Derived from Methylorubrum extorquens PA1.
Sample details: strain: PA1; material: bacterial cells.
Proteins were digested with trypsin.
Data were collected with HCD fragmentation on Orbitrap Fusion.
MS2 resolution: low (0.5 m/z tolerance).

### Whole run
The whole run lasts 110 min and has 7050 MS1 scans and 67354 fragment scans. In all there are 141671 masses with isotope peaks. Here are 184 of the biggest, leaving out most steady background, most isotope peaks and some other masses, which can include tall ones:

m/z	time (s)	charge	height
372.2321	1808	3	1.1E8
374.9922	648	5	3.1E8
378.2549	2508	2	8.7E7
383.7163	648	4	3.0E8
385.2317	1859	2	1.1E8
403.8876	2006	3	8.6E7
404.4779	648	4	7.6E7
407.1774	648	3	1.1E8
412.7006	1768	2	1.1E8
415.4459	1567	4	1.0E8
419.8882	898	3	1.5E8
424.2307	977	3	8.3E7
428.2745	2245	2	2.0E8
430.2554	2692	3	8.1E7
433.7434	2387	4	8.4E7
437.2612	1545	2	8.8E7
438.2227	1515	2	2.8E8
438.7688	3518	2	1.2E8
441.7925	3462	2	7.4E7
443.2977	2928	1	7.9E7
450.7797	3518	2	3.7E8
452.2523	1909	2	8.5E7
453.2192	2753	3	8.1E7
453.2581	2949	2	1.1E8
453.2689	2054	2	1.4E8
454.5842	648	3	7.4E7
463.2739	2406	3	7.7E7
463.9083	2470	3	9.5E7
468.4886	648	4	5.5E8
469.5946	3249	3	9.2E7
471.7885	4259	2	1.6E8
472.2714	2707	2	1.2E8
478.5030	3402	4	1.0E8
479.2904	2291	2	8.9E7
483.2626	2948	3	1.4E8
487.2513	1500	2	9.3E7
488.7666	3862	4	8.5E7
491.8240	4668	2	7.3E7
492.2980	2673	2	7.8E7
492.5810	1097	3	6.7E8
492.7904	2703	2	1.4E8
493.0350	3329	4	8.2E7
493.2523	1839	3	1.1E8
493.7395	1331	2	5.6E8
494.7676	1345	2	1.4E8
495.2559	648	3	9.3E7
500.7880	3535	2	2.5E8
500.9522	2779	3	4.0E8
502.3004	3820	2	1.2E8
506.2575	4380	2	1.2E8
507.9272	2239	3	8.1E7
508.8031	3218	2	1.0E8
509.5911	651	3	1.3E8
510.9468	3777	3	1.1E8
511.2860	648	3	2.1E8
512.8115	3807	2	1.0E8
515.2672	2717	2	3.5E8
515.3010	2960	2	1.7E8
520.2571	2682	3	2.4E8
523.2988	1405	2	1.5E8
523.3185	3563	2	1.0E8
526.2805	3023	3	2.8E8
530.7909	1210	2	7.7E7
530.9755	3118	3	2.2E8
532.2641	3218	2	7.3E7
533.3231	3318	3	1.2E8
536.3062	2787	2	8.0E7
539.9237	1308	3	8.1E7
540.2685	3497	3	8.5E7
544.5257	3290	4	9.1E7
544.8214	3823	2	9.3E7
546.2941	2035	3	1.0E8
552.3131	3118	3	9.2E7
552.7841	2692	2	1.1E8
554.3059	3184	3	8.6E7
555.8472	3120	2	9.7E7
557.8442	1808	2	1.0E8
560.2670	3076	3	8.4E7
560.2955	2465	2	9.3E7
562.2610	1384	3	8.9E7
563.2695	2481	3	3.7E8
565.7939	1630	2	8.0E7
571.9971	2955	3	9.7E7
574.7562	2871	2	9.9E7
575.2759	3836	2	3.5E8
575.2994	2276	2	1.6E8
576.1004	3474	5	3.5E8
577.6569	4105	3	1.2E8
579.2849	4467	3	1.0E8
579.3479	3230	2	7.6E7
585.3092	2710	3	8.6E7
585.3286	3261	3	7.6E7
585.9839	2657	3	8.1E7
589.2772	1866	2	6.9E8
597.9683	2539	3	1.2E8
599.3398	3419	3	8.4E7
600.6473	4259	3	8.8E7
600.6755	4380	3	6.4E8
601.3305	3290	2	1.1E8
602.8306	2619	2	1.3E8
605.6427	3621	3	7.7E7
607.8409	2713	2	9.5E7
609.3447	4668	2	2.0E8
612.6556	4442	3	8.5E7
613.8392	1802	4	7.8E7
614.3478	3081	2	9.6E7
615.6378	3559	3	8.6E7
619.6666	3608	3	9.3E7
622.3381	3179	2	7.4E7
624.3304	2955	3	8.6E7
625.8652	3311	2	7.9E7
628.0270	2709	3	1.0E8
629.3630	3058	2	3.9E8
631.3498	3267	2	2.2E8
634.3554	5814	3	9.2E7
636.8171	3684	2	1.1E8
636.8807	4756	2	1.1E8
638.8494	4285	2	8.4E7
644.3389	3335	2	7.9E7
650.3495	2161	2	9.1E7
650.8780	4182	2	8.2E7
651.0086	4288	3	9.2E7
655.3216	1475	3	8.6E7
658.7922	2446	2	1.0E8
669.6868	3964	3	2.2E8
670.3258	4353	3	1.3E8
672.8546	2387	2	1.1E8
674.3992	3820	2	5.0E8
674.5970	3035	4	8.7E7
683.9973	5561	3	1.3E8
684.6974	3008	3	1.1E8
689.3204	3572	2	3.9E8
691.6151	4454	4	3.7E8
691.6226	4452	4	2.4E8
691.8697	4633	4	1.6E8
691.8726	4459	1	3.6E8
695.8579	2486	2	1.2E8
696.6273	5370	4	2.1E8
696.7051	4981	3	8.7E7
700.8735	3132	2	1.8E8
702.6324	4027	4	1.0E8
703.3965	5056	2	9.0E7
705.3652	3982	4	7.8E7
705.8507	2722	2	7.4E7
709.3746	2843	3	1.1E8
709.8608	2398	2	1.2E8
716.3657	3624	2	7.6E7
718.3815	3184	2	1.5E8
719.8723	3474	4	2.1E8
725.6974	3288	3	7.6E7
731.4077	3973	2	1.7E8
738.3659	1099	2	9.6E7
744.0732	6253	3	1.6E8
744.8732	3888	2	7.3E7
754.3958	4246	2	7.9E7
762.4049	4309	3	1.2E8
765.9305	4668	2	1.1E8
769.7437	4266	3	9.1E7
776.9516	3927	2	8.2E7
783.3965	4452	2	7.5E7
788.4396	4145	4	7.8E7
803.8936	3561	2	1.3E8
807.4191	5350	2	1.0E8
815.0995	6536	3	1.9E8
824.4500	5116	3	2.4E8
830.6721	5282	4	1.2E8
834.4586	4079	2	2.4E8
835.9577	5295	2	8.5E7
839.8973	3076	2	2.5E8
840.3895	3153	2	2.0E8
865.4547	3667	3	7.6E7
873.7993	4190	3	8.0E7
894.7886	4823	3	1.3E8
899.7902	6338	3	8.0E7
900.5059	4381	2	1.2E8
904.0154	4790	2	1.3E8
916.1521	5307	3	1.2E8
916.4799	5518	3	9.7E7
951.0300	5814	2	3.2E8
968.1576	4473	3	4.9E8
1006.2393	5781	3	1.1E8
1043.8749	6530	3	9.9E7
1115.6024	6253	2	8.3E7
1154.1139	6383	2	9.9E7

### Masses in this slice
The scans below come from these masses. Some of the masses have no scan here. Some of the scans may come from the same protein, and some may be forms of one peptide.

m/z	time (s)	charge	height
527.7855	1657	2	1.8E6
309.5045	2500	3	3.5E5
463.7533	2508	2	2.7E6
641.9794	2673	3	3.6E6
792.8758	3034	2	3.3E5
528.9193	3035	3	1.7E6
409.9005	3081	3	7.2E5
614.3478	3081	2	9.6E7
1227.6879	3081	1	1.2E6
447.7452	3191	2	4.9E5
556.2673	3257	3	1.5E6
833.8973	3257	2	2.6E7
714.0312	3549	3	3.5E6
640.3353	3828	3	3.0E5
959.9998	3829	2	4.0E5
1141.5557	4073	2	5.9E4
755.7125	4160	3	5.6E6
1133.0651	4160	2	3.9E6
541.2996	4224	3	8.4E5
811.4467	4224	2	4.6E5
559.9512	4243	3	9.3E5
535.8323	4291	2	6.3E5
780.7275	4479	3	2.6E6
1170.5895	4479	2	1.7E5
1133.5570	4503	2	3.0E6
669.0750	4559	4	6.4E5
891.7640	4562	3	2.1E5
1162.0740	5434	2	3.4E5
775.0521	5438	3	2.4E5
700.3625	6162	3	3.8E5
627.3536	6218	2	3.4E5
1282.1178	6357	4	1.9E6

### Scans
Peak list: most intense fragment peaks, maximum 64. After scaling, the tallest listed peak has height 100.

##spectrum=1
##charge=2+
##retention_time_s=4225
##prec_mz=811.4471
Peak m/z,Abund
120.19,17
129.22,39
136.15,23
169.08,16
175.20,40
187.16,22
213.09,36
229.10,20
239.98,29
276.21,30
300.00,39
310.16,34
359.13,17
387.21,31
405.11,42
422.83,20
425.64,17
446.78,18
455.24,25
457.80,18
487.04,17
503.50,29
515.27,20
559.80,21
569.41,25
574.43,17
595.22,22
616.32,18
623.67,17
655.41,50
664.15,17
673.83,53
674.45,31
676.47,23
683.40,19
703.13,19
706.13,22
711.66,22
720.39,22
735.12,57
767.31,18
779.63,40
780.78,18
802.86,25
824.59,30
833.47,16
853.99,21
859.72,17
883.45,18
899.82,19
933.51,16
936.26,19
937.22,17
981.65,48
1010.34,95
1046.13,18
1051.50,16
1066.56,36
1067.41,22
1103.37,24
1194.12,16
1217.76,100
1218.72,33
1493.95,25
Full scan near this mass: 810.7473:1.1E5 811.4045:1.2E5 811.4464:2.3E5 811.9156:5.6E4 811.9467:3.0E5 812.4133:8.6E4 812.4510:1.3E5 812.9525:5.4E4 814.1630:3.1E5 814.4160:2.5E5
Fragment matches:
  120.19 F immonium
  129.22 y(1)-H2O
  136.15 Y immonium
  276.21 b(2)
  310.16 y(2)
  387.21 b(3)-H2O
  405.11 b(3)
  457.80 b(8)^2+
  595.22 y(5)
  673.83 y(12)^2+
  779.63 y(7)
  780.78 y(7) isotope
  1217.76 y(11)
  1218.72 y(11) isotope
  1493.95 y(13)
Peptide matches:
  KFEPELVAIDGLYK (prob. 99%)
Protein: Probable septum site-determining protein MinC (minC, A0A1S1P2R4, Methylorubrum extorquens)

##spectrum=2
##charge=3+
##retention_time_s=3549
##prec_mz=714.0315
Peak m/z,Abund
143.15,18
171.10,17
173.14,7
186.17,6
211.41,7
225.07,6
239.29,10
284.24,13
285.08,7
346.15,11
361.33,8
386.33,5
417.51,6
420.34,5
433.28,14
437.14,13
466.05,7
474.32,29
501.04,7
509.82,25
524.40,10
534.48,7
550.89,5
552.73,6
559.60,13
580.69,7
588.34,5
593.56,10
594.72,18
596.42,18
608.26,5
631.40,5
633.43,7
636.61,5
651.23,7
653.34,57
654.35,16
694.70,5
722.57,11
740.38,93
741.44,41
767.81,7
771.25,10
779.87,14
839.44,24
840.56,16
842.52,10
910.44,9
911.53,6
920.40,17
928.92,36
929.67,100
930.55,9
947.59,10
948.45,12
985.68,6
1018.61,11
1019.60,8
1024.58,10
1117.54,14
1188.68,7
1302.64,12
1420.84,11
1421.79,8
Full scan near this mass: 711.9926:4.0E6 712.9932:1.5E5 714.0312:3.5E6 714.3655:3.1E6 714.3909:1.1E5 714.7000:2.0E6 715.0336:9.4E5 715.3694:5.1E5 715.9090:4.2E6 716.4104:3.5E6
Fragment matches:
  143.15 a(2)
  171.10 b(2)
  284.24 b(3)
  346.15 y(4)
  420.34 y(9)^2+
  433.28 y(5)
  596.42 y(6)
  653.34 y(7)
  654.35 y(7) isotope
  740.38 y(8)
  741.44 y(8) isotope
  779.87 y(16)^2+
  839.44 y(9)
  840.56 y(9) isotope
  910.44 y(10)
  911.53 y(10) isotope
  928.92 y(19)^2+
  1024.58 y(11)
  1420.84 y(15)
  1421.79 y(15) isotope
Peptide matches:
  GLIPSDHPVSINAVSGYSGGGR (prob. 99%)
Protein: N-acetyl-gamma-glutamyl-phosphate reductase (argC, A0A1S1P5A1, Methylorubrum extorquens)

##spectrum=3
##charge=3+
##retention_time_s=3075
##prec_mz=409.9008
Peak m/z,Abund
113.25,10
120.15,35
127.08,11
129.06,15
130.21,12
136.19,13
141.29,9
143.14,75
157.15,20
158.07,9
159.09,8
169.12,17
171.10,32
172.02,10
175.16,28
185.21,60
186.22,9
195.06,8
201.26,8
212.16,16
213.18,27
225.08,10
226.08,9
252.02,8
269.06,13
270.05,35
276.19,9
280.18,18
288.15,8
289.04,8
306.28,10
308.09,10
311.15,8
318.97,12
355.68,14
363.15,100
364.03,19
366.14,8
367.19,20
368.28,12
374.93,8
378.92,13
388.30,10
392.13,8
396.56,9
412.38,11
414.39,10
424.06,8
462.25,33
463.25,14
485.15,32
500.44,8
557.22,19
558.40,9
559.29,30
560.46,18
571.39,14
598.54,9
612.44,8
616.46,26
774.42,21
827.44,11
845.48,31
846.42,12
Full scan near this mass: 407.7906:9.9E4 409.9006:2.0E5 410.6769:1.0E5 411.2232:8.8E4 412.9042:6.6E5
Fragment matches:
  143.14 a(2)
  157.15 y(1)-H2O
  171.10 b(2)
  175.16 y(1)
  270.05 b(3)
  280.18 y(5)^2+
  288.15 y(2)-H2O
  306.28 y(2)
  363.15 y(3)
  364.03 y(3) isotope
  374.93 b(9)-H2O^2+
  462.25 y(4)
  463.25 y(4) isotope
  559.29 y(5)
  612.44 b(7)
  616.46 y(6)
  774.42 y(8)
  845.48 y(9)
  846.42 y(9) isotope
Peptide matches:
  AVVLAGTGPVGMR (prob. 99%)
Protein: Methylenetetrahydrofolate dehydrogenase (mtdA, A0A1P8QVR4, Methylorubrum extorquens)

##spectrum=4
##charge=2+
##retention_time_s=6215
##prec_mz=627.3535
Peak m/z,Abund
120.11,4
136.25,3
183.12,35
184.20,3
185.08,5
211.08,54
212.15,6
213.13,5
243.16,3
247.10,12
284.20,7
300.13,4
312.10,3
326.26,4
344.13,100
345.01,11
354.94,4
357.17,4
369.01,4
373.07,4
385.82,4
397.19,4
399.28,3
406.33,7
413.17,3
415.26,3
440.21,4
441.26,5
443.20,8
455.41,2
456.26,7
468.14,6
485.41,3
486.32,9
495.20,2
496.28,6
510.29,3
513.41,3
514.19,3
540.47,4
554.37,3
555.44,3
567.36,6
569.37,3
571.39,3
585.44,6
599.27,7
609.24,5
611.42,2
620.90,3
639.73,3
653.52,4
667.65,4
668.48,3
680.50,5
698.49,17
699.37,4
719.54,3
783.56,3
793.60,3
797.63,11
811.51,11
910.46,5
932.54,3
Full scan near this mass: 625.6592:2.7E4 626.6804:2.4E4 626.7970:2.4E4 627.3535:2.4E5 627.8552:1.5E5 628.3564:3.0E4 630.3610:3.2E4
Fragment matches:
  243.16 b(2)
  247.10 y(2)
  300.13 b(3)
  344.13 y(3)
  397.19 b(4)-H2O
  415.26 b(4)
  443.20 y(4)
  468.14 b(5)-H2O
  486.32 b(5)
  599.27 b(6)
  698.49 b(7)
  699.37 b(7) isotope
  811.51 b(8)
  910.46 b(9)
Peptide matches:
  LEGDAIVLVPLD (prob. 99%)
Protein: Probable septum site-determining protein MinC (minC, A0A1S1P2R4, Methylorubrum extorquens)

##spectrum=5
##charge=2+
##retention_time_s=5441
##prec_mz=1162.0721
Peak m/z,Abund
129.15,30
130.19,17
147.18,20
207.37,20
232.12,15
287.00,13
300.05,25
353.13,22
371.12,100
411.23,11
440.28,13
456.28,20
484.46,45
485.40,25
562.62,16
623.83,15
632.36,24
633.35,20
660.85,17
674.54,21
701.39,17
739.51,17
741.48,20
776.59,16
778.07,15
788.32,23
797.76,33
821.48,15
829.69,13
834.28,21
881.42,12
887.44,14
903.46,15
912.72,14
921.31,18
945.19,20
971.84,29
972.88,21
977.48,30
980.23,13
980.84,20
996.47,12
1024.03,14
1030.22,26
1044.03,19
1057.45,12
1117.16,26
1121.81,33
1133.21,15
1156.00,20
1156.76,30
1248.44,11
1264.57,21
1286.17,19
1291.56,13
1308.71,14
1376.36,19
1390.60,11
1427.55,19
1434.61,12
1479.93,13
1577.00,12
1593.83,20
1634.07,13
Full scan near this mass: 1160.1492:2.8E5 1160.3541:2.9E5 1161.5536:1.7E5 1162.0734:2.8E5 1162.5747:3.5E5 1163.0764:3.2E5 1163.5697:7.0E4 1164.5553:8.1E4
Fragment matches:
  129.15 y(1)-H2O
  147.18 y(1)
  300.05 b(3)
  353.13 b(4)-H2O
  371.12 b(4)
  456.28 a(5)
  484.46 b(5)
  797.76 y(16)^2+
  977.48 y(8)
  1479.93 y(14)
  1593.83 y(16)
Peptide matches:
  [Gln->pyro-Glu]-QSTAIFVGGGDMAAGERVFEAVK (prob. 90%)
Protein: Methylenetetrahydrofolate dehydrogenase (mtdA, A0A1P8QVR4, Methylorubrum extorquens)

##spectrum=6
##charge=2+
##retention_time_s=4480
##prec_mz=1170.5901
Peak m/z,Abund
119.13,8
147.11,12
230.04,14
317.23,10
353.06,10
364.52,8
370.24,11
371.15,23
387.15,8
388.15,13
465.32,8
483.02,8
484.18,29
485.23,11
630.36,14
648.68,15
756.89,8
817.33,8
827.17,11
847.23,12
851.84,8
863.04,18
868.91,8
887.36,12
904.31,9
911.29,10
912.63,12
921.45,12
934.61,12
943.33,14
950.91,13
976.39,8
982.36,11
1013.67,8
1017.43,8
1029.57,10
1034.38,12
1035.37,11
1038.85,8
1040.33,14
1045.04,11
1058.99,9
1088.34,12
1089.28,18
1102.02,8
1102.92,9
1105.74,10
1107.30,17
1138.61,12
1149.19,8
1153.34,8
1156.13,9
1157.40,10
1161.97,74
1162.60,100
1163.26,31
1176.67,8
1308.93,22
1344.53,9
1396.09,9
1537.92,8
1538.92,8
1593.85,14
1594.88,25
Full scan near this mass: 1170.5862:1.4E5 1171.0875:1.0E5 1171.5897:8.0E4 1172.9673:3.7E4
Compared with scan 5, this peptide measures about 17.04 Da heavier. The peaks in common include scan 5's y(1) and y(16). Shifted by that mass: that scan's b(4) to 388.15.
Fragment matches:
  147.11 y(1)
  317.23 y(3) or b(3)
  370.24 b(4)-H2O
  371.15 b(4)-NH3
  388.15 b(4)
  484.18 b(5)-NH3
  485.23 b(5)-NH3 isotope
  630.36 b(6)-H2O
  847.23 y(17)^2+
  1034.38 y(9)
  1105.74 y(10)
  1161.97 precursor-H2O^2+
  1176.67 y(11)
  1593.85 y(16)
Peptide matches:
  QSTAIFVGGGDMAAGERVFEAVK (prob. 90%)
Protein: Methylenetetrahydrofolate dehydrogenase (mtdA, A0A1P8QVR4, Methylorubrum extorquens)

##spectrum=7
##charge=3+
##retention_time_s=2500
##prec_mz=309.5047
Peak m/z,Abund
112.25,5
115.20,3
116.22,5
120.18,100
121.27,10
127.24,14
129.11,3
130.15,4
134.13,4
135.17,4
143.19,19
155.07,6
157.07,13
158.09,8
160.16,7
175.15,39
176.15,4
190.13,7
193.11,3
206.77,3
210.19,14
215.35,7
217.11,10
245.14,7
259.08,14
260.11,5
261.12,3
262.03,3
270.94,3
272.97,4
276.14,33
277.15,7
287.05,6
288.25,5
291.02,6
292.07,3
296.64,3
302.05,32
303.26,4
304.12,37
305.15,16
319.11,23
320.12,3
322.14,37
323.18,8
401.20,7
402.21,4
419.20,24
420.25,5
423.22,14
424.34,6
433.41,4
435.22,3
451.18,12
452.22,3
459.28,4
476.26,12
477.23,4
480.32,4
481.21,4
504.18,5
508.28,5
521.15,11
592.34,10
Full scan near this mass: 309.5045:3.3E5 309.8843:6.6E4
Fragment matches:
  120.18 F immonium
  129.11 a(1)
  157.07 y(1)-H2O
  175.15 y(1)
  210.19 y(3)^2+
  276.14 a(2)
  304.12 b(2) or y(2)-H2O
  322.14 y(2)
  401.20 y(3)-H2O
  419.20 y(3)
  420.25 y(3) isotope
  423.22 a(3)
  451.18 b(3)
  452.22 b(3) isotope
  476.26 y(4)
  477.23 y(4) isotope
  508.28 b(4)
Peptide matches:
  RFFGPFR (prob. 99%)
Protein: Methylenetetrahydrofolate dehydrogenase (mtdA, A0A1P8QVR4, Methylorubrum extorquens)

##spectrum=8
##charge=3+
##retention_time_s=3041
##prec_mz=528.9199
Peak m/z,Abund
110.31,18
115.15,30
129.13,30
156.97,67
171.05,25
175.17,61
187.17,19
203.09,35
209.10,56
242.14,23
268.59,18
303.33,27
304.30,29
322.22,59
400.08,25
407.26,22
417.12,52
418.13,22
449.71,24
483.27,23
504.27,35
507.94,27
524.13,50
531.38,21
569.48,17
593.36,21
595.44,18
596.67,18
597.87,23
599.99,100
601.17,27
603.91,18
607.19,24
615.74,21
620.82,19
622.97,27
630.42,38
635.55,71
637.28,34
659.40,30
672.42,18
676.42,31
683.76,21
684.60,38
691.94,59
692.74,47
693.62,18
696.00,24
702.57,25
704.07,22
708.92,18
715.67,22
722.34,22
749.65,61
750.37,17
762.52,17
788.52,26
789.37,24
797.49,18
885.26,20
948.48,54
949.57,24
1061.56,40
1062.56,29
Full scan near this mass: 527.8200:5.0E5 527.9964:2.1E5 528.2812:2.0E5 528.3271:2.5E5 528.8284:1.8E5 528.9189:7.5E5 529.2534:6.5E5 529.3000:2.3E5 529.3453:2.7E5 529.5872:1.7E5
Fragment matches:
  175.17 y(1)
  203.09 b(2)
  303.33 y(2)
  417.12 y(3)
  531.38 y(8)^2+
  599.99 y(9)^2+
  635.55 y(10)^2+
  637.28 b(6)
  659.40 y(5)
  691.94 y(11)^2+
  749.65 y(12)^2+
  788.52 y(6)
  797.49 b(7)
  948.48 y(7)
  949.57 y(7) isotope
  1061.56 y(8)
  1062.56 y(8) isotope
Peptide matches:
  SDLAHLC[Carbamidomethyl]EELNQR (prob. 99%)
Protein: Probable septum site-determining protein MinC (minC, A0A1S1P2R4, Methylorubrum extorquens)

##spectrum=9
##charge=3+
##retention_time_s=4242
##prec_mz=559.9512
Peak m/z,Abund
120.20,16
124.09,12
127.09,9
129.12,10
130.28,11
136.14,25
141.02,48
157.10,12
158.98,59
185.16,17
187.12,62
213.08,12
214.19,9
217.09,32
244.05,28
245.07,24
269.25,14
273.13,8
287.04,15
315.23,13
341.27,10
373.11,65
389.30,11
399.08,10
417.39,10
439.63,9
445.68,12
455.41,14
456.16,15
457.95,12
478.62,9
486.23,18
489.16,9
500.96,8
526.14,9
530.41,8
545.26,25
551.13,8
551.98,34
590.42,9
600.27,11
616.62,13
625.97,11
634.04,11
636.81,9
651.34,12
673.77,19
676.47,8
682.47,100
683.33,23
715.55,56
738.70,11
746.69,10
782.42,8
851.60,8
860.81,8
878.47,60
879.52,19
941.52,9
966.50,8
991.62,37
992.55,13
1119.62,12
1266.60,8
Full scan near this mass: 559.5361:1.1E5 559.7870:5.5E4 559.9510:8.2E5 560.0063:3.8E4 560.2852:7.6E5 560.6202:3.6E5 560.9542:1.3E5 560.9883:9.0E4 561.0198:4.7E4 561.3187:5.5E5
Fragment matches:
  120.20 F immonium
  129.12 y(1)-H2O
  136.14 Y immonium
  158.98 a(2)
  187.12 b(2)
  244.05 b(3)
  315.23 b(4)
  341.27 y(3)
  439.63 y(8)^2+
  455.41 y(12)^3+
  545.26 y(5)
  634.04 y(11)^2+
  682.47 y(12)^2+
  715.55 y(7)
  746.69 y(14)^2+
  782.42 b(8)-H2O
  878.47 y(8)
  879.52 y(8) isotope
  991.62 y(9)
  992.55 y(9) isotope
  1119.62 y(10)
  1266.60 y(11)
Peptide matches:
  GEGAPFQLYGLGFGHK (prob. 99%)
Protein: N-acetyl-gamma-glutamyl-phosphate reductase (argC, A0A1S1P5A1, Methylorubrum extorquens)

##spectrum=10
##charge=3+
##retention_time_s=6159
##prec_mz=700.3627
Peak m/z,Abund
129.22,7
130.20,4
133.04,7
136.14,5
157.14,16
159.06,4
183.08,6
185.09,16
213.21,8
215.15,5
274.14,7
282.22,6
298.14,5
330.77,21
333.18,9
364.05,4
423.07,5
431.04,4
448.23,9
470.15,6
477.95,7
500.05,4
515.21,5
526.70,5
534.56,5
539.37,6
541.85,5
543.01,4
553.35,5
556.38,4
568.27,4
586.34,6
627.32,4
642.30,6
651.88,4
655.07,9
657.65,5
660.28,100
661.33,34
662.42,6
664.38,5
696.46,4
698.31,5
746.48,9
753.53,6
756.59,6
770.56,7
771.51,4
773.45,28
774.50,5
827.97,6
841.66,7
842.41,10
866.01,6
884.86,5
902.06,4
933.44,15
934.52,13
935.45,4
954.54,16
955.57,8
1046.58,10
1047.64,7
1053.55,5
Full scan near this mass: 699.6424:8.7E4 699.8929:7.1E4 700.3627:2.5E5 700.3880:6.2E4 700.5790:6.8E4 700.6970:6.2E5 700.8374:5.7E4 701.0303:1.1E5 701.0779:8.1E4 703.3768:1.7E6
Fragment matches:
  157.14 a(2) or y(1)-H2O
  185.09 b(2)
  298.14 b(3)
  330.77 y(6)^2+
  333.18 y(3)
  448.23 y(4)
  477.95 b(9)^2+
  556.38 b(5)
  642.30 y(6)-H2O
  655.07 b(12)-H2O^2+
  660.28 y(6)
  661.33 y(6) isotope
  770.56 b(7)
  771.51 b(7) isotope
  773.45 y(7)
  774.50 y(7) isotope
  933.44 y(8)
  954.54 b(9)
  955.57 b(9) isotope
  1046.58 y(9)
  1047.64 y(9) isotope
  1053.55 b(10)
Peptide matches:
  AILEEVDLAVLC[Carbamidomethyl]LPDDASR (prob. 99%)
Protein: N-acetyl-gamma-glutamyl-phosphate reductase (argC, A0A1S1P5A1, Methylorubrum extorquens)

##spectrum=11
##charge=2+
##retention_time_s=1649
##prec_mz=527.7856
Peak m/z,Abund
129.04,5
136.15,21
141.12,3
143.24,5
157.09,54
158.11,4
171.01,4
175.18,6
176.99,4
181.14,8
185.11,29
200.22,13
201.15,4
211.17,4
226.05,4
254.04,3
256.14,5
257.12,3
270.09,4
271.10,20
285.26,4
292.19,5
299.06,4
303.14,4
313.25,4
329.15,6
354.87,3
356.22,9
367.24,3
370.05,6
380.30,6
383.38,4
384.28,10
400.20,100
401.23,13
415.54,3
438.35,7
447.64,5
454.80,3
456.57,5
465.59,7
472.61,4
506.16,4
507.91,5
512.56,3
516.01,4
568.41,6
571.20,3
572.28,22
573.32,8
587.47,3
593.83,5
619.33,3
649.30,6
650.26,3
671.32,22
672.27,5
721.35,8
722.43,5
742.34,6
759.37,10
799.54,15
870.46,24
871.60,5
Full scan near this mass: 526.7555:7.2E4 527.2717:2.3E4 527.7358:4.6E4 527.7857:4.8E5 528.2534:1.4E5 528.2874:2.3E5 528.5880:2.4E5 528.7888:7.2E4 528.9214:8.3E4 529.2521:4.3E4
Fragment matches:
  157.09 a(2)
  175.18 y(1)
  185.11 b(2)
  256.14 b(3)
  303.14 y(3)
  313.25 b(4)
  356.22 a(5)
  384.28 b(5)
  400.20 y(4)
  401.23 y(4) isotope
  572.28 y(6)
  573.32 y(6) isotope
  671.32 y(7)
  672.27 y(7) isotope
  742.34 y(8)
  799.54 y(9)
  870.46 y(10)
  871.60 y(10) isotope
Peptide matches:
  AIAGAVGDPGAR (prob. 99%)
Protein: Probable septum site-determining protein MinC (minC, A0A1S1P2R4, Methylorubrum extorquens)

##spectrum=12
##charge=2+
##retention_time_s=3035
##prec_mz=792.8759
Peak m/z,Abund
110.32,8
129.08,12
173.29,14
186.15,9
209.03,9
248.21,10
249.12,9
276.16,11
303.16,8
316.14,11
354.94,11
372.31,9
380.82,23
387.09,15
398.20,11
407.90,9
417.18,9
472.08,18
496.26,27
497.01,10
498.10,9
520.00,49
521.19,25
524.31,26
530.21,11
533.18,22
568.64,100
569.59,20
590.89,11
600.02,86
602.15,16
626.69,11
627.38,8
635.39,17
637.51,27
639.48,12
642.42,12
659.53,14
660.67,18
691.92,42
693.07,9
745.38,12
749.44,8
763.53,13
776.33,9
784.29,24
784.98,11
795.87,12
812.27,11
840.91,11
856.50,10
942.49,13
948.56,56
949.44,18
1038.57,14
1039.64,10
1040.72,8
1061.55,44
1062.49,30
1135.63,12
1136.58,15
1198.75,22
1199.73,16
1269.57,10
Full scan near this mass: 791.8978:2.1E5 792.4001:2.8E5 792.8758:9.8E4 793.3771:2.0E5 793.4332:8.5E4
The same neutral mass as scan 8, in a different charge state and at about the same time. Shared peaks include that scan's y(3), y(5), y(7), y(8), y(9)^2+, y(10)^2+, y(11)^2+ and y(12)^2+.
Fragment matches:
  110.32 H immonium
  303.16 y(2)
  316.14 b(3)
  417.18 y(3)
  496.26 a(5)
  524.31 b(5)
  530.21 y(4)
  600.02 y(9)^2+
  635.39 y(10)^2+
  637.51 b(6)
  659.53 y(5)
  691.92 y(11)^2+
  749.44 y(12)^2+
  784.29 precursor-H2O^2+
  948.56 y(7)
  949.44 y(7) isotope
  1061.55 y(8)
  1062.49 y(8) isotope
  1198.75 y(9)
  1199.73 y(9) isotope
  1269.57 y(10)
Peptide matches:
  SDLAHLC[Carbamidomethyl]EELNQR (prob. 99%)
Protein: Probable septum site-determining protein MinC (minC, A0A1S1P2R4, Methylorubrum extorquens)

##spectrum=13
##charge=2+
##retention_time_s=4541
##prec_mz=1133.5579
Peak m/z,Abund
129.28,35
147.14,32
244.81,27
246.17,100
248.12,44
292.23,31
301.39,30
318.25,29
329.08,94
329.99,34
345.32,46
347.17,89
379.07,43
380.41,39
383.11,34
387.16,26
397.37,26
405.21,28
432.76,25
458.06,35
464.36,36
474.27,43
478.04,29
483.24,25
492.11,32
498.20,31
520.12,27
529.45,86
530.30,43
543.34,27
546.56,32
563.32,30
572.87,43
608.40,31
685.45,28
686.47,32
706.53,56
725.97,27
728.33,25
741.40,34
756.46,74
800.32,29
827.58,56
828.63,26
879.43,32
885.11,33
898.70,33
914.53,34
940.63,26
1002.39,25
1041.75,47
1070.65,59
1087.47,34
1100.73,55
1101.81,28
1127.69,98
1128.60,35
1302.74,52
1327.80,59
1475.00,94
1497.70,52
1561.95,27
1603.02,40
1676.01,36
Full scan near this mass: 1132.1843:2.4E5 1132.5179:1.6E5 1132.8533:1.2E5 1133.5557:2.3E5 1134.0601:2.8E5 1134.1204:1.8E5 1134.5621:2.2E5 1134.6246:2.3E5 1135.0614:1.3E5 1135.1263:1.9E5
Fragment matches:
  147.14 y(1)
  246.17 y(2)
  345.32 y(3)
  347.17 b(3)
  478.04 b(4)
  529.45 y(5)
  563.32 a(5)
  685.45 y(7)
  756.46 y(8)
  827.58 y(9)
  828.63 y(9) isotope
  898.70 y(10)
  1100.73 y(12)
  1101.81 y(12) isotope
  1676.01 y(18)
Peptide matches:
  VSC[Carbamidomethyl]MLDSN[Deamidated]GSNTTAAAGVALVVK (prob. 55%)
  VSC[Carbamidomethyl]MLDSNGSN[Deamidated]TTAAAGVALVVK (prob. 45%)
Localization is not certain.
Protein: Methylenetetrahydrofolate dehydrogenase (mtdA, A0A1P8QVR4, Methylorubrum extorquens)

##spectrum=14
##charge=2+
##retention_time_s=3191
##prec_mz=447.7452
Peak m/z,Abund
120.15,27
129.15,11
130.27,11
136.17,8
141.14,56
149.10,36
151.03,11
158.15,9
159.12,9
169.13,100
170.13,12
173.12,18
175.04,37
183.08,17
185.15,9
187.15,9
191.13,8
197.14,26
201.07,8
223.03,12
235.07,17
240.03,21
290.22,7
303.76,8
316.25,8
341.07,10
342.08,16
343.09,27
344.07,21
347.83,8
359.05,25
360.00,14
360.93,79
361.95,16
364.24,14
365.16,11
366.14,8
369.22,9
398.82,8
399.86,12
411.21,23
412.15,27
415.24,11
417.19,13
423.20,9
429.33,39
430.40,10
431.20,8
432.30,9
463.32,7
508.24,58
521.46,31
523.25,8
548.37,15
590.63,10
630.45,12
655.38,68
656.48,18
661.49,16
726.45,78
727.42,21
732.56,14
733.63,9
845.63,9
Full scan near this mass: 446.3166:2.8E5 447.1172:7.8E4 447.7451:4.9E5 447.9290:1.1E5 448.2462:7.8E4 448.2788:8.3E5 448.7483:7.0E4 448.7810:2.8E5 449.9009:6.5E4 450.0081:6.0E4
Fragment matches:
  120.15 F immonium
  141.14 a(2)
  151.03 b(2)-H2O
  169.13 b(2)
  175.04 y(1)
  240.03 b(3)
  360.93 y(3)
  361.95 y(3) isotope
  369.22 b(4)-H2O
  412.15 y(7)^2+
  508.24 y(4)
  655.38 y(5)
  656.48 y(5) isotope
  726.45 y(6)
  727.42 y(6) isotope
Peptide matches:
  APAFFSVR (prob. 99%)
Protein: Probable septum site-determining protein MinC (minC, A0A1S1P2R4, Methylorubrum extorquens)

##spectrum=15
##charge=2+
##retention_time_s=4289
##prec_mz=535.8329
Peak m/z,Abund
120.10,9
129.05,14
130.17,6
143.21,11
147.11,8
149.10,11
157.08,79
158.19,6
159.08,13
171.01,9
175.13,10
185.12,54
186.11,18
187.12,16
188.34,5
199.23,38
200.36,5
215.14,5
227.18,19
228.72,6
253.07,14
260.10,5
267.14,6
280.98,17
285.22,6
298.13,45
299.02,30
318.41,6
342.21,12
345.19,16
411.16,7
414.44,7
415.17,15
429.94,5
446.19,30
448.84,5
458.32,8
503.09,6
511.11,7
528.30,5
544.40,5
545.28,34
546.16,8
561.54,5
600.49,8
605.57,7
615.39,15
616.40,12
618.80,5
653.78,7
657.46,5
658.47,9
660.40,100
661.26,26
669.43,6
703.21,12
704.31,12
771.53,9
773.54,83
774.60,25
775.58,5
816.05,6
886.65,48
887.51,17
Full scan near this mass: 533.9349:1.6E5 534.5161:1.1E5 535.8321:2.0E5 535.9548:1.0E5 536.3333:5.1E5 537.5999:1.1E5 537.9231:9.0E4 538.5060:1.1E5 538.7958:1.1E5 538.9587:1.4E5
Fragment matches:
  157.08 a(2)
  175.13 y(1)
  185.12 b(2)
  298.13 b(3)
  345.19 y(3)
  411.16 b(4)
  446.19 y(4)
  528.30 y(5)-NH3
  545.28 y(5)
  546.16 y(5) isotope
  660.40 y(6)
  661.26 y(6) isotope
  773.54 y(7)
  774.60 y(7) isotope
  886.65 y(8)
  887.51 y(8) isotope
Peptide matches:
  AIILDVTGLR (prob. 50%)
  ALILDVTGLR (prob. 50%)
Mass alone cannot separate the I and L versions.
Protein: Probable septum site-determining protein MinC (minC, A0A1S1P2R4, Methylorubrum extorquens)

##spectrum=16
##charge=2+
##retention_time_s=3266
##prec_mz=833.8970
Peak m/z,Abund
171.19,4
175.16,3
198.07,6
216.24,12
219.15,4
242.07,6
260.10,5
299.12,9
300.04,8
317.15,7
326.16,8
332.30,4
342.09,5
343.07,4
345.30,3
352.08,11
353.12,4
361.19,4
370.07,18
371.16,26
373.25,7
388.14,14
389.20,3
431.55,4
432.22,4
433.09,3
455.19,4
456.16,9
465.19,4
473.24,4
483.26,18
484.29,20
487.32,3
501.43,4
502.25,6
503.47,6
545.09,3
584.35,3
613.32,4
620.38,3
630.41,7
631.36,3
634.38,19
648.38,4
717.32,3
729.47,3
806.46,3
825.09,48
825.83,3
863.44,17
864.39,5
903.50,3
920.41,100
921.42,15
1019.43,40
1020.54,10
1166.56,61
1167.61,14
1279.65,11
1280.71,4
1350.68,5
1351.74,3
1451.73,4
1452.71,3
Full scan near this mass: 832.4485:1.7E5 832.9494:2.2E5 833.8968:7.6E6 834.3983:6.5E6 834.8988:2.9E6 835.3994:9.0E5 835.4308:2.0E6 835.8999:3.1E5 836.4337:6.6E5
Compared with scan 6, this peptide measures about 673.39 Da lighter. The peaks in common include that scan's b(4). Shifted by that mass: that scan's y(9) to 361.19 (y(3) here), y(10) to 432.22 (y(4) here), y(16) to 920.41 (y(10) here).
Fragment matches:
  175.16 y(1)
  198.07 b(2)-H2O
  216.24 b(2)
  299.12 b(3)-H2O
  317.15 b(3)
  361.19 y(3)
  370.07 b(4)-H2O
  371.16 b(4)-NH3
  388.14 b(4)
  389.20 b(4) isotope
  432.22 y(4)
  473.24 a(5)
  483.26 b(5)-H2O
  484.29 b(5)-NH3
  620.38 a(6)
  630.41 b(6)-H2O
  634.38 y(6)
  648.38 b(6)
  729.47 b(7)-H2O
  806.46 y(8)
  825.09 precursor-H2O^2+
  863.44 y(9)
  864.39 y(9) isotope
  920.41 y(10)
  921.42 y(10) isotope
  1019.43 y(11)
  1020.54 y(11) isotope
  1166.56 y(12)
  1167.61 y(12) isotope
  1279.65 y(13)
  1280.71 y(13) isotope
  1350.68 y(14)
  1351.74 y(14) isotope
  1451.73 y(15)
  1452.71 y(15) isotope
Peptide matches:
  QSTAIFVGGGDMAAGER (prob. 99%)
Protein: Methylenetetrahydrofolate dehydrogenase (mtdA, A0A1P8QVR4, Methylorubrum extorquens)

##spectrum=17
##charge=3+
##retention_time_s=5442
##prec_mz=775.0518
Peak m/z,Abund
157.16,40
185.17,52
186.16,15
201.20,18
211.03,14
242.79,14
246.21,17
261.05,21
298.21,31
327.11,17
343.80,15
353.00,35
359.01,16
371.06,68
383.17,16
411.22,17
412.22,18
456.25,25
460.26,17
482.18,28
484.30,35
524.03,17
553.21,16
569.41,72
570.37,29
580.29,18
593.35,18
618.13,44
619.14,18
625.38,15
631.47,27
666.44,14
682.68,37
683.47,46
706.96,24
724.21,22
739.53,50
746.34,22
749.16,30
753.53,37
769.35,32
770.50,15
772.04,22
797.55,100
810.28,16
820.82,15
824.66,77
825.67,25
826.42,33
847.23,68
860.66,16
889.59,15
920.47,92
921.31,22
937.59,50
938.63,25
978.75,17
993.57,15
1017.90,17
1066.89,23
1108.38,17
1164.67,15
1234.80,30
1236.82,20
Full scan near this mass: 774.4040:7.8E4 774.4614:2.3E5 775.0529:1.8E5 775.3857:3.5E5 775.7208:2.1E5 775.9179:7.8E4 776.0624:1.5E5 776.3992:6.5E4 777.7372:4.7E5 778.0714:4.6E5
Same neutral mass as scan 5, in a different charge state and at about the same time. Recurring here: that scan's b(4), b(5) and y(16)^2+.
Fragment matches:
  246.21 y(2)
  371.06 b(4)
  456.25 a(5)
  484.30 b(5)
  593.35 y(5)
  631.47 b(6)
  797.55 y(16)^2+
  826.42 b(9)-H2O
  847.23 y(17)^2+
  920.47 y(18)^2+
Peptide matches:
  [Gln->pyro-Glu]-QSTAIFVGGGDMAAGERVFEAVK (prob. 90%)
Protein: Methylenetetrahydrofolate dehydrogenase (mtdA, A0A1P8QVR4, Methylorubrum extorquens)

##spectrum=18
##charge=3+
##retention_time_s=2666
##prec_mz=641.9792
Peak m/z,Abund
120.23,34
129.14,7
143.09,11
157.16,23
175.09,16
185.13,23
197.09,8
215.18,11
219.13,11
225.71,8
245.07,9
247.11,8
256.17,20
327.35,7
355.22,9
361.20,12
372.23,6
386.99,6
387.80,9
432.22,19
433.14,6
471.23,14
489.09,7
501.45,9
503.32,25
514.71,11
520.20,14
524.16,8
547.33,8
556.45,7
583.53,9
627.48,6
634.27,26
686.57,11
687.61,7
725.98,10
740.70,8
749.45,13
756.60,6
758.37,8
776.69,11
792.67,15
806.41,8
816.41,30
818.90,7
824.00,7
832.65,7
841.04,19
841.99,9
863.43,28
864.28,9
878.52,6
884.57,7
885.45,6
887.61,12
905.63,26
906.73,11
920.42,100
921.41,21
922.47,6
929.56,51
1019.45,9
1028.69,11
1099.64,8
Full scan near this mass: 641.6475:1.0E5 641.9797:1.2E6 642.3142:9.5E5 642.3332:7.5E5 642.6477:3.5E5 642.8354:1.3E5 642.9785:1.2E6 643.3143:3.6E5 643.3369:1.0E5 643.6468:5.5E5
Relative to scan 16, this peptide measures about 257.14 Da heavier. Shared peaks include scan 16's y(1), y(3), y(4), y(6), y(8), y(9), y(10) and y(11). Shifted by that mass: that scan's b(6) to 905.63 (b(8) here).
Fragment matches:
  120.23 F immonium
  157.16 y(1)-H2O
  175.09 y(1)
  361.20 y(3)
  432.22 y(4)
  433.14 y(4) isotope
  501.45 y(11)-H2O^2+
  503.32 y(5)
  634.27 y(6)
  749.45 y(7)
  758.37 b(7)
  806.41 y(8)
  863.43 y(9)
  864.28 y(9) isotope
  905.63 b(8)
  906.73 b(8) isotope
  920.42 y(10)
  921.41 y(10) isotope
  1019.45 y(11)
Peptide matches:
  EKQSTAIFVGGGDMAAGER (prob. 99%)
Protein: Methylenetetrahydrofolate dehydrogenase (mtdA, A0A1P8QVR4, Methylorubrum extorquens)

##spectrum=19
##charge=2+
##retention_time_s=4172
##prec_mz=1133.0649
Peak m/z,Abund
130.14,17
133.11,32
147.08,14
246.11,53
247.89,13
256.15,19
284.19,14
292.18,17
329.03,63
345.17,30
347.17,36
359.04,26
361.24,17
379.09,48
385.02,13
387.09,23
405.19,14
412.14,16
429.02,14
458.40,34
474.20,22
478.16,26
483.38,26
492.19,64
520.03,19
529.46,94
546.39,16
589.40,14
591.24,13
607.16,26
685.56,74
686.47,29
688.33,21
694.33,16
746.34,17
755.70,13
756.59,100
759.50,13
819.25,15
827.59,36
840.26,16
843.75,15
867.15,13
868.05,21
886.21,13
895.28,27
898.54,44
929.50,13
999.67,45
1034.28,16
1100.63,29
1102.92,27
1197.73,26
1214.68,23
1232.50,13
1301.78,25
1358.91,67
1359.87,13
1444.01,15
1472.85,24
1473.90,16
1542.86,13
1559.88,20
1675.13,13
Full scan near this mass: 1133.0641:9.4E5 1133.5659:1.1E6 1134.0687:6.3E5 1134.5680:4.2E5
Fragment matches:
  130.14 y(1)-NH3
  147.08 y(1)
  246.11 y(2)
  329.03 b(3)-H2O
  345.17 y(3)
  347.17 b(3)
  458.40 y(4)
  478.16 b(4)
  529.46 y(5)
  591.24 b(5)
  685.56 y(7)
  686.47 y(7) isotope
  688.33 b(6)-H2O
  756.59 y(8)
  827.59 y(9)
  898.54 y(10)
  999.67 y(11)
  1034.28 b(10)-NH3
  1100.63 y(12)
  1197.73 y(13)-NH3
  1214.68 y(13)
  1301.78 y(14)
  1358.91 y(15)
  1359.87 y(15) isotope
  1472.85 y(16)
  1473.90 y(16) isotope
  1542.86 y(17)-NH3
  1559.88 y(17)
  1675.13 y(18)
Peptide matches:
  VSC[Carbamidomethyl]MLDSNGSNTTAAAGVALVVK (prob. 99%)
Protein: Methylenetetrahydrofolate dehydrogenase (mtdA, A0A1P8QVR4, Methylorubrum extorquens)

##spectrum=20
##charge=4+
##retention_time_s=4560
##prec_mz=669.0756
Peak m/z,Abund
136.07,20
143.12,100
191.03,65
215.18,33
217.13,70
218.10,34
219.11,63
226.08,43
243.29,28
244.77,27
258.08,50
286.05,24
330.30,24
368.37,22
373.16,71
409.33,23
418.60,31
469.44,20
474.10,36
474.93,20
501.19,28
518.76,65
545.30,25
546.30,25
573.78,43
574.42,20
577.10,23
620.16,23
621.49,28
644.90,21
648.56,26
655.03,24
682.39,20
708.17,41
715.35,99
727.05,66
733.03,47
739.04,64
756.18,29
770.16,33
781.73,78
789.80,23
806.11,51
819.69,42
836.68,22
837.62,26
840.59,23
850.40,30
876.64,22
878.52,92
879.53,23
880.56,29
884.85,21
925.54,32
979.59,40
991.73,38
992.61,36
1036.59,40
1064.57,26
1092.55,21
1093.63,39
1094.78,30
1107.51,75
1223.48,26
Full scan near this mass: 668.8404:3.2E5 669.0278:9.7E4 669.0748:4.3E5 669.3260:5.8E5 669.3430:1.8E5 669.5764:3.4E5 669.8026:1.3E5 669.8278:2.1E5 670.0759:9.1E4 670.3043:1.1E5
Compared with scan 9, the neutral mass is about 995.44 Da heavier. The peaks in common include scan 9's y(5), y(7), y(8), y(9) and y(12)^2+.
Fragment matches:
  136.07 Y immonium
  191.03 a(2)
  219.11 b(2)
  244.77 y(4)^2+
  545.30 y(5)
  682.39 y(12)^2+
  715.35 y(7)
  781.73 y(21)^3+
  840.59 b(7)
  878.52 y(8)
  879.53 y(8) isotope
  991.73 y(9)
  1093.63 b(20)^2+
  1107.51 y(20)^2+
Peptide matches:
  SMIESYERGEGAPFQLYGLGFGHK (prob. 99%)
Protein: N-acetyl-gamma-glutamyl-phosphate reductase (argC, A0A1S1P5A1, Methylorubrum extorquens)

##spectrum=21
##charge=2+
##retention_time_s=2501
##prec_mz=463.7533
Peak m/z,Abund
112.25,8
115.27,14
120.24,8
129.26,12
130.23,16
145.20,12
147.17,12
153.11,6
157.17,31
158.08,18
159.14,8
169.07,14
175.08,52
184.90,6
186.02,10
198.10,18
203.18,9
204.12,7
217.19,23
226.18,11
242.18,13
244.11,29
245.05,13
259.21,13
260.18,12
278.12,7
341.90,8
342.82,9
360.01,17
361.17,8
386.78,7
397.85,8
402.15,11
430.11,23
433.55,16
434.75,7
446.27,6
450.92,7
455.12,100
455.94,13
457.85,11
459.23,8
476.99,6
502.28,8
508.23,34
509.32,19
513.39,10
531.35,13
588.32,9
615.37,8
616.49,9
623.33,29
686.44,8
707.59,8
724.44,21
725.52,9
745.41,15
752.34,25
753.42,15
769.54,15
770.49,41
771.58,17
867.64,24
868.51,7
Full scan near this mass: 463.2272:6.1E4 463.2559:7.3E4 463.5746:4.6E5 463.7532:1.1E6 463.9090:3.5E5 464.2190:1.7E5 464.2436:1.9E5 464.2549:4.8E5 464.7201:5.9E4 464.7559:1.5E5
Fragment matches:
  120.24 F immonium
  157.17 y(1)-H2O
  175.08 y(1)
  402.15 y(3)-NH3
  455.12 precursor-H2O^2+
  459.23 y(4)-NH3
  508.23 b(4)
  588.32 b(5)-NH3
  623.33 y(5)
  752.34 b(6)
  753.42 b(6) isotope
  770.49 y(6)
  771.58 y(6) isotope
Peptide matches:
  RFFGPFR (prob. 98%)
Protein: Methylenetetrahydrofolate dehydrogenase (mtdA, A0A1P8QVR4, Methylorubrum extorquens)

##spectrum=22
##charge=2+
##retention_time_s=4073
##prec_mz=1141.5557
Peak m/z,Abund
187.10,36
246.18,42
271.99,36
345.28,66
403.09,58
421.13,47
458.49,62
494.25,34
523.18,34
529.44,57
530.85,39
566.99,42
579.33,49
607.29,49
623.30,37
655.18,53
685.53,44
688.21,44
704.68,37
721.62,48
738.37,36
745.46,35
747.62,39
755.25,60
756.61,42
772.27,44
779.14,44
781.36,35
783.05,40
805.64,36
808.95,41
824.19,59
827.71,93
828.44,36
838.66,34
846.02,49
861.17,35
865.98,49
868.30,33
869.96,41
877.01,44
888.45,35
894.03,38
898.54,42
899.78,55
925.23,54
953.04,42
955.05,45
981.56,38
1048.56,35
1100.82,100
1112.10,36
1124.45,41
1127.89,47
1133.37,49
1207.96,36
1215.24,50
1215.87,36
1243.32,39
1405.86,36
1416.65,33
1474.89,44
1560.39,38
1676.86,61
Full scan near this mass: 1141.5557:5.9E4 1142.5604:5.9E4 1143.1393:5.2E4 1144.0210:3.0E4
Relative to scan 19, this peptide measures about 16.98 Da heavier. Recurring here: scan 19's y(3), y(4), y(5), y(7), y(8), y(9), y(10) and y(12).
Fragment matches:
  187.10 b(2)
  246.18 y(2)
  345.28 y(3)
  458.49 y(4)
  494.25 b(4)
  529.44 y(5)
  607.29 b(5)
  685.53 y(7)
  756.61 y(8)
  827.71 y(9)
  838.66 y(18)^2+
  898.54 y(10)
  981.56 b(9)
  1048.56 y(21)^2+
  1100.82 y(12)
Peptide matches:
  VSC[Carbamidomethyl]M[Oxidation]LDSN[Deamidated]GSNTTAAAGVALVVK (prob. 55%)
  VSC[Carbamidomethyl]M[Oxidation]LDSNGSN[Deamidated]TTAAAGVALVVK (prob. 35%)
Localization is not certain.
Protein: Methylenetetrahydrofolate dehydrogenase (mtdA, A0A1P8QVR4, Methylorubrum extorquens)

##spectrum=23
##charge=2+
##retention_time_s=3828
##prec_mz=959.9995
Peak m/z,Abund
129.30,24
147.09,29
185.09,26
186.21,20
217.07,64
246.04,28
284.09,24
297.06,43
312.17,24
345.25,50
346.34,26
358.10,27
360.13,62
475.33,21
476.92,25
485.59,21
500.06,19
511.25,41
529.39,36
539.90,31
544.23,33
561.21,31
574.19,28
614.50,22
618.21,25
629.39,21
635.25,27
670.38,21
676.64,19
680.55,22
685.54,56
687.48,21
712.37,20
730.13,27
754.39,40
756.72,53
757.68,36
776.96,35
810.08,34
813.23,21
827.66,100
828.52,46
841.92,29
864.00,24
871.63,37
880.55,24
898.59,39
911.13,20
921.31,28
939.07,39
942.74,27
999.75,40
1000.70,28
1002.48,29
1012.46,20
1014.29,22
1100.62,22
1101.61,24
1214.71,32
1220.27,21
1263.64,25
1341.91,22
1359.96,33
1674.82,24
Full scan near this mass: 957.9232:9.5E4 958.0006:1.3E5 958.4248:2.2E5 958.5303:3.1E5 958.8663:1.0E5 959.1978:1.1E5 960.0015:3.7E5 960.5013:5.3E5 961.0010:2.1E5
Relative to scan 19, this peptide measures about 346.13 Da lighter. The peaks in common include that scan's y(5), y(7), y(9), y(10), y(11), y(12), y(13) and y(18).
Fragment matches:
  147.09 y(1)
  217.07 a(2)
  345.25 y(3)
  360.13 b(3)
  529.39 y(5)
  544.23 b(5)-NH3
  561.21 b(5)
  618.21 b(6)
  685.54 y(7)
  827.66 y(9)
  828.52 y(9) isotope
  880.55 y(10)-H2O
  898.59 y(10)
  999.75 y(11)
  1000.70 y(11) isotope
  1100.62 y(12)
  1214.71 y(13)
  1674.82 y(18)
Peptide matches:
  MLDSNGSNTTAAAGVALVVK (prob. 99%)
Protein: Methylenetetrahydrofolate dehydrogenase (mtdA, A0A1P8QVR4, Methylorubrum extorquens)

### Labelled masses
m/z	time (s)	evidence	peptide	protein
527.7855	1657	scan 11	AIAGAVGDPGAR	minC
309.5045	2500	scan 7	RFFGPFR	mtdA
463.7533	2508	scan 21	RFFGPFR	mtdA
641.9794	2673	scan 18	EKQSTAIFVGGGDMAAGER	mtdA
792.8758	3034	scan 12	SDLAHLC[Carbamidomethyl]EELNQR	minC
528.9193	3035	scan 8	SDLAHLC[Carbamidomethyl]EELNQR	minC
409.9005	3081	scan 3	AVVLAGTGPVGMR	mtdA
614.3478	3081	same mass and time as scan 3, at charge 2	AVVLAGTGPVGMR	mtdA
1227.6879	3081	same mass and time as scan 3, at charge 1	AVVLAGTGPVGMR	mtdA
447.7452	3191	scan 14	APAFFSVR	minC
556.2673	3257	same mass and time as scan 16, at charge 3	QSTAIFVGGGDMAAGER	mtdA
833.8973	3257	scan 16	QSTAIFVGGGDMAAGER	mtdA
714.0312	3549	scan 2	GLIPSDHPVSINAVSGYSGGGR	argC
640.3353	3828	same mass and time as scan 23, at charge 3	MLDSNGSNTTAAAGVALVVK	mtdA
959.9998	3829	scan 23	MLDSNGSNTTAAAGVALVVK	mtdA
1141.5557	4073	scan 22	VSC[Carbamidomethyl]M[Oxidation]LDSN[Deamidated]GSNTTAAAGVALVVK (site uncertain)	mtdA
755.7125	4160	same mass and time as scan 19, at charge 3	VSC[Carbamidomethyl]MLDSNGSNTTAAAGVALVVK	mtdA
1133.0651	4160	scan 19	VSC[Carbamidomethyl]MLDSNGSNTTAAAGVALVVK	mtdA
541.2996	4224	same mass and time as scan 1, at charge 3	KFEPELVAIDGLYK	minC
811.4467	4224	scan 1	KFEPELVAIDGLYK	minC
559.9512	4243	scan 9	GEGAPFQLYGLGFGHK	argC
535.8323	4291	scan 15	AIILDVTGLR (I or L uncertain)	minC
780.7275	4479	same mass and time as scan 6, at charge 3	QSTAIFVGGGDMAAGERVFEAVK	mtdA
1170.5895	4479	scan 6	QSTAIFVGGGDMAAGERVFEAVK	mtdA
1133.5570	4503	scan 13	VSC[Carbamidomethyl]MLDSN[Deamidated]GSNTTAAAGVALVVK (site uncertain)	mtdA
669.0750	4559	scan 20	SMIESYERGEGAPFQLYGLGFGHK	argC
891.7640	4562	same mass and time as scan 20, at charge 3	SMIESYERGEGAPFQLYGLGFGHK	argC
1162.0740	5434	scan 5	[Gln->pyro-Glu]-QSTAIFVGGGDMAAGERVFEAVK	mtdA
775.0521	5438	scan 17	[Gln->pyro-Glu]-QSTAIFVGGGDMAAGERVFEAVK	mtdA
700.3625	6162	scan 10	AILEEVDLAVLC[Carbamidomethyl]LPDDASR	argC
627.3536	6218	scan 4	LEGDAIVLVPLD	minC
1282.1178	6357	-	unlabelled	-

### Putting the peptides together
- Scans 1, 4, 8, 11, 12, 14 and 15: 6 peptides of Probable septum site-determining protein MinC (minC, A0A1S1P2R4, Methylorubrum extorquens). These scans cover residues 39-56, 60-72, 185-196, 201-214 and 232-243 of its 243 residues.
- Scans 2, 9, 10 and 20: 4 peptides of N-acetyl-gamma-glutamyl-phosphate reductase (argC, A0A1S1P5A1, Methylorubrum extorquens). These scans cover residues 51-69 and 140-185 of its 314 residues.
- Scans 3, 5, 6, 7, 13, 16, 17, 18, 19, 21, 22 and 23: 7 peptides of Methylenetetrahydrofolate dehydrogenase (mtdA, A0A1P8QVR4, Methylorubrum extorquens). These scans cover residues 57-81, 83-112 and 123-135 of its 288 residues.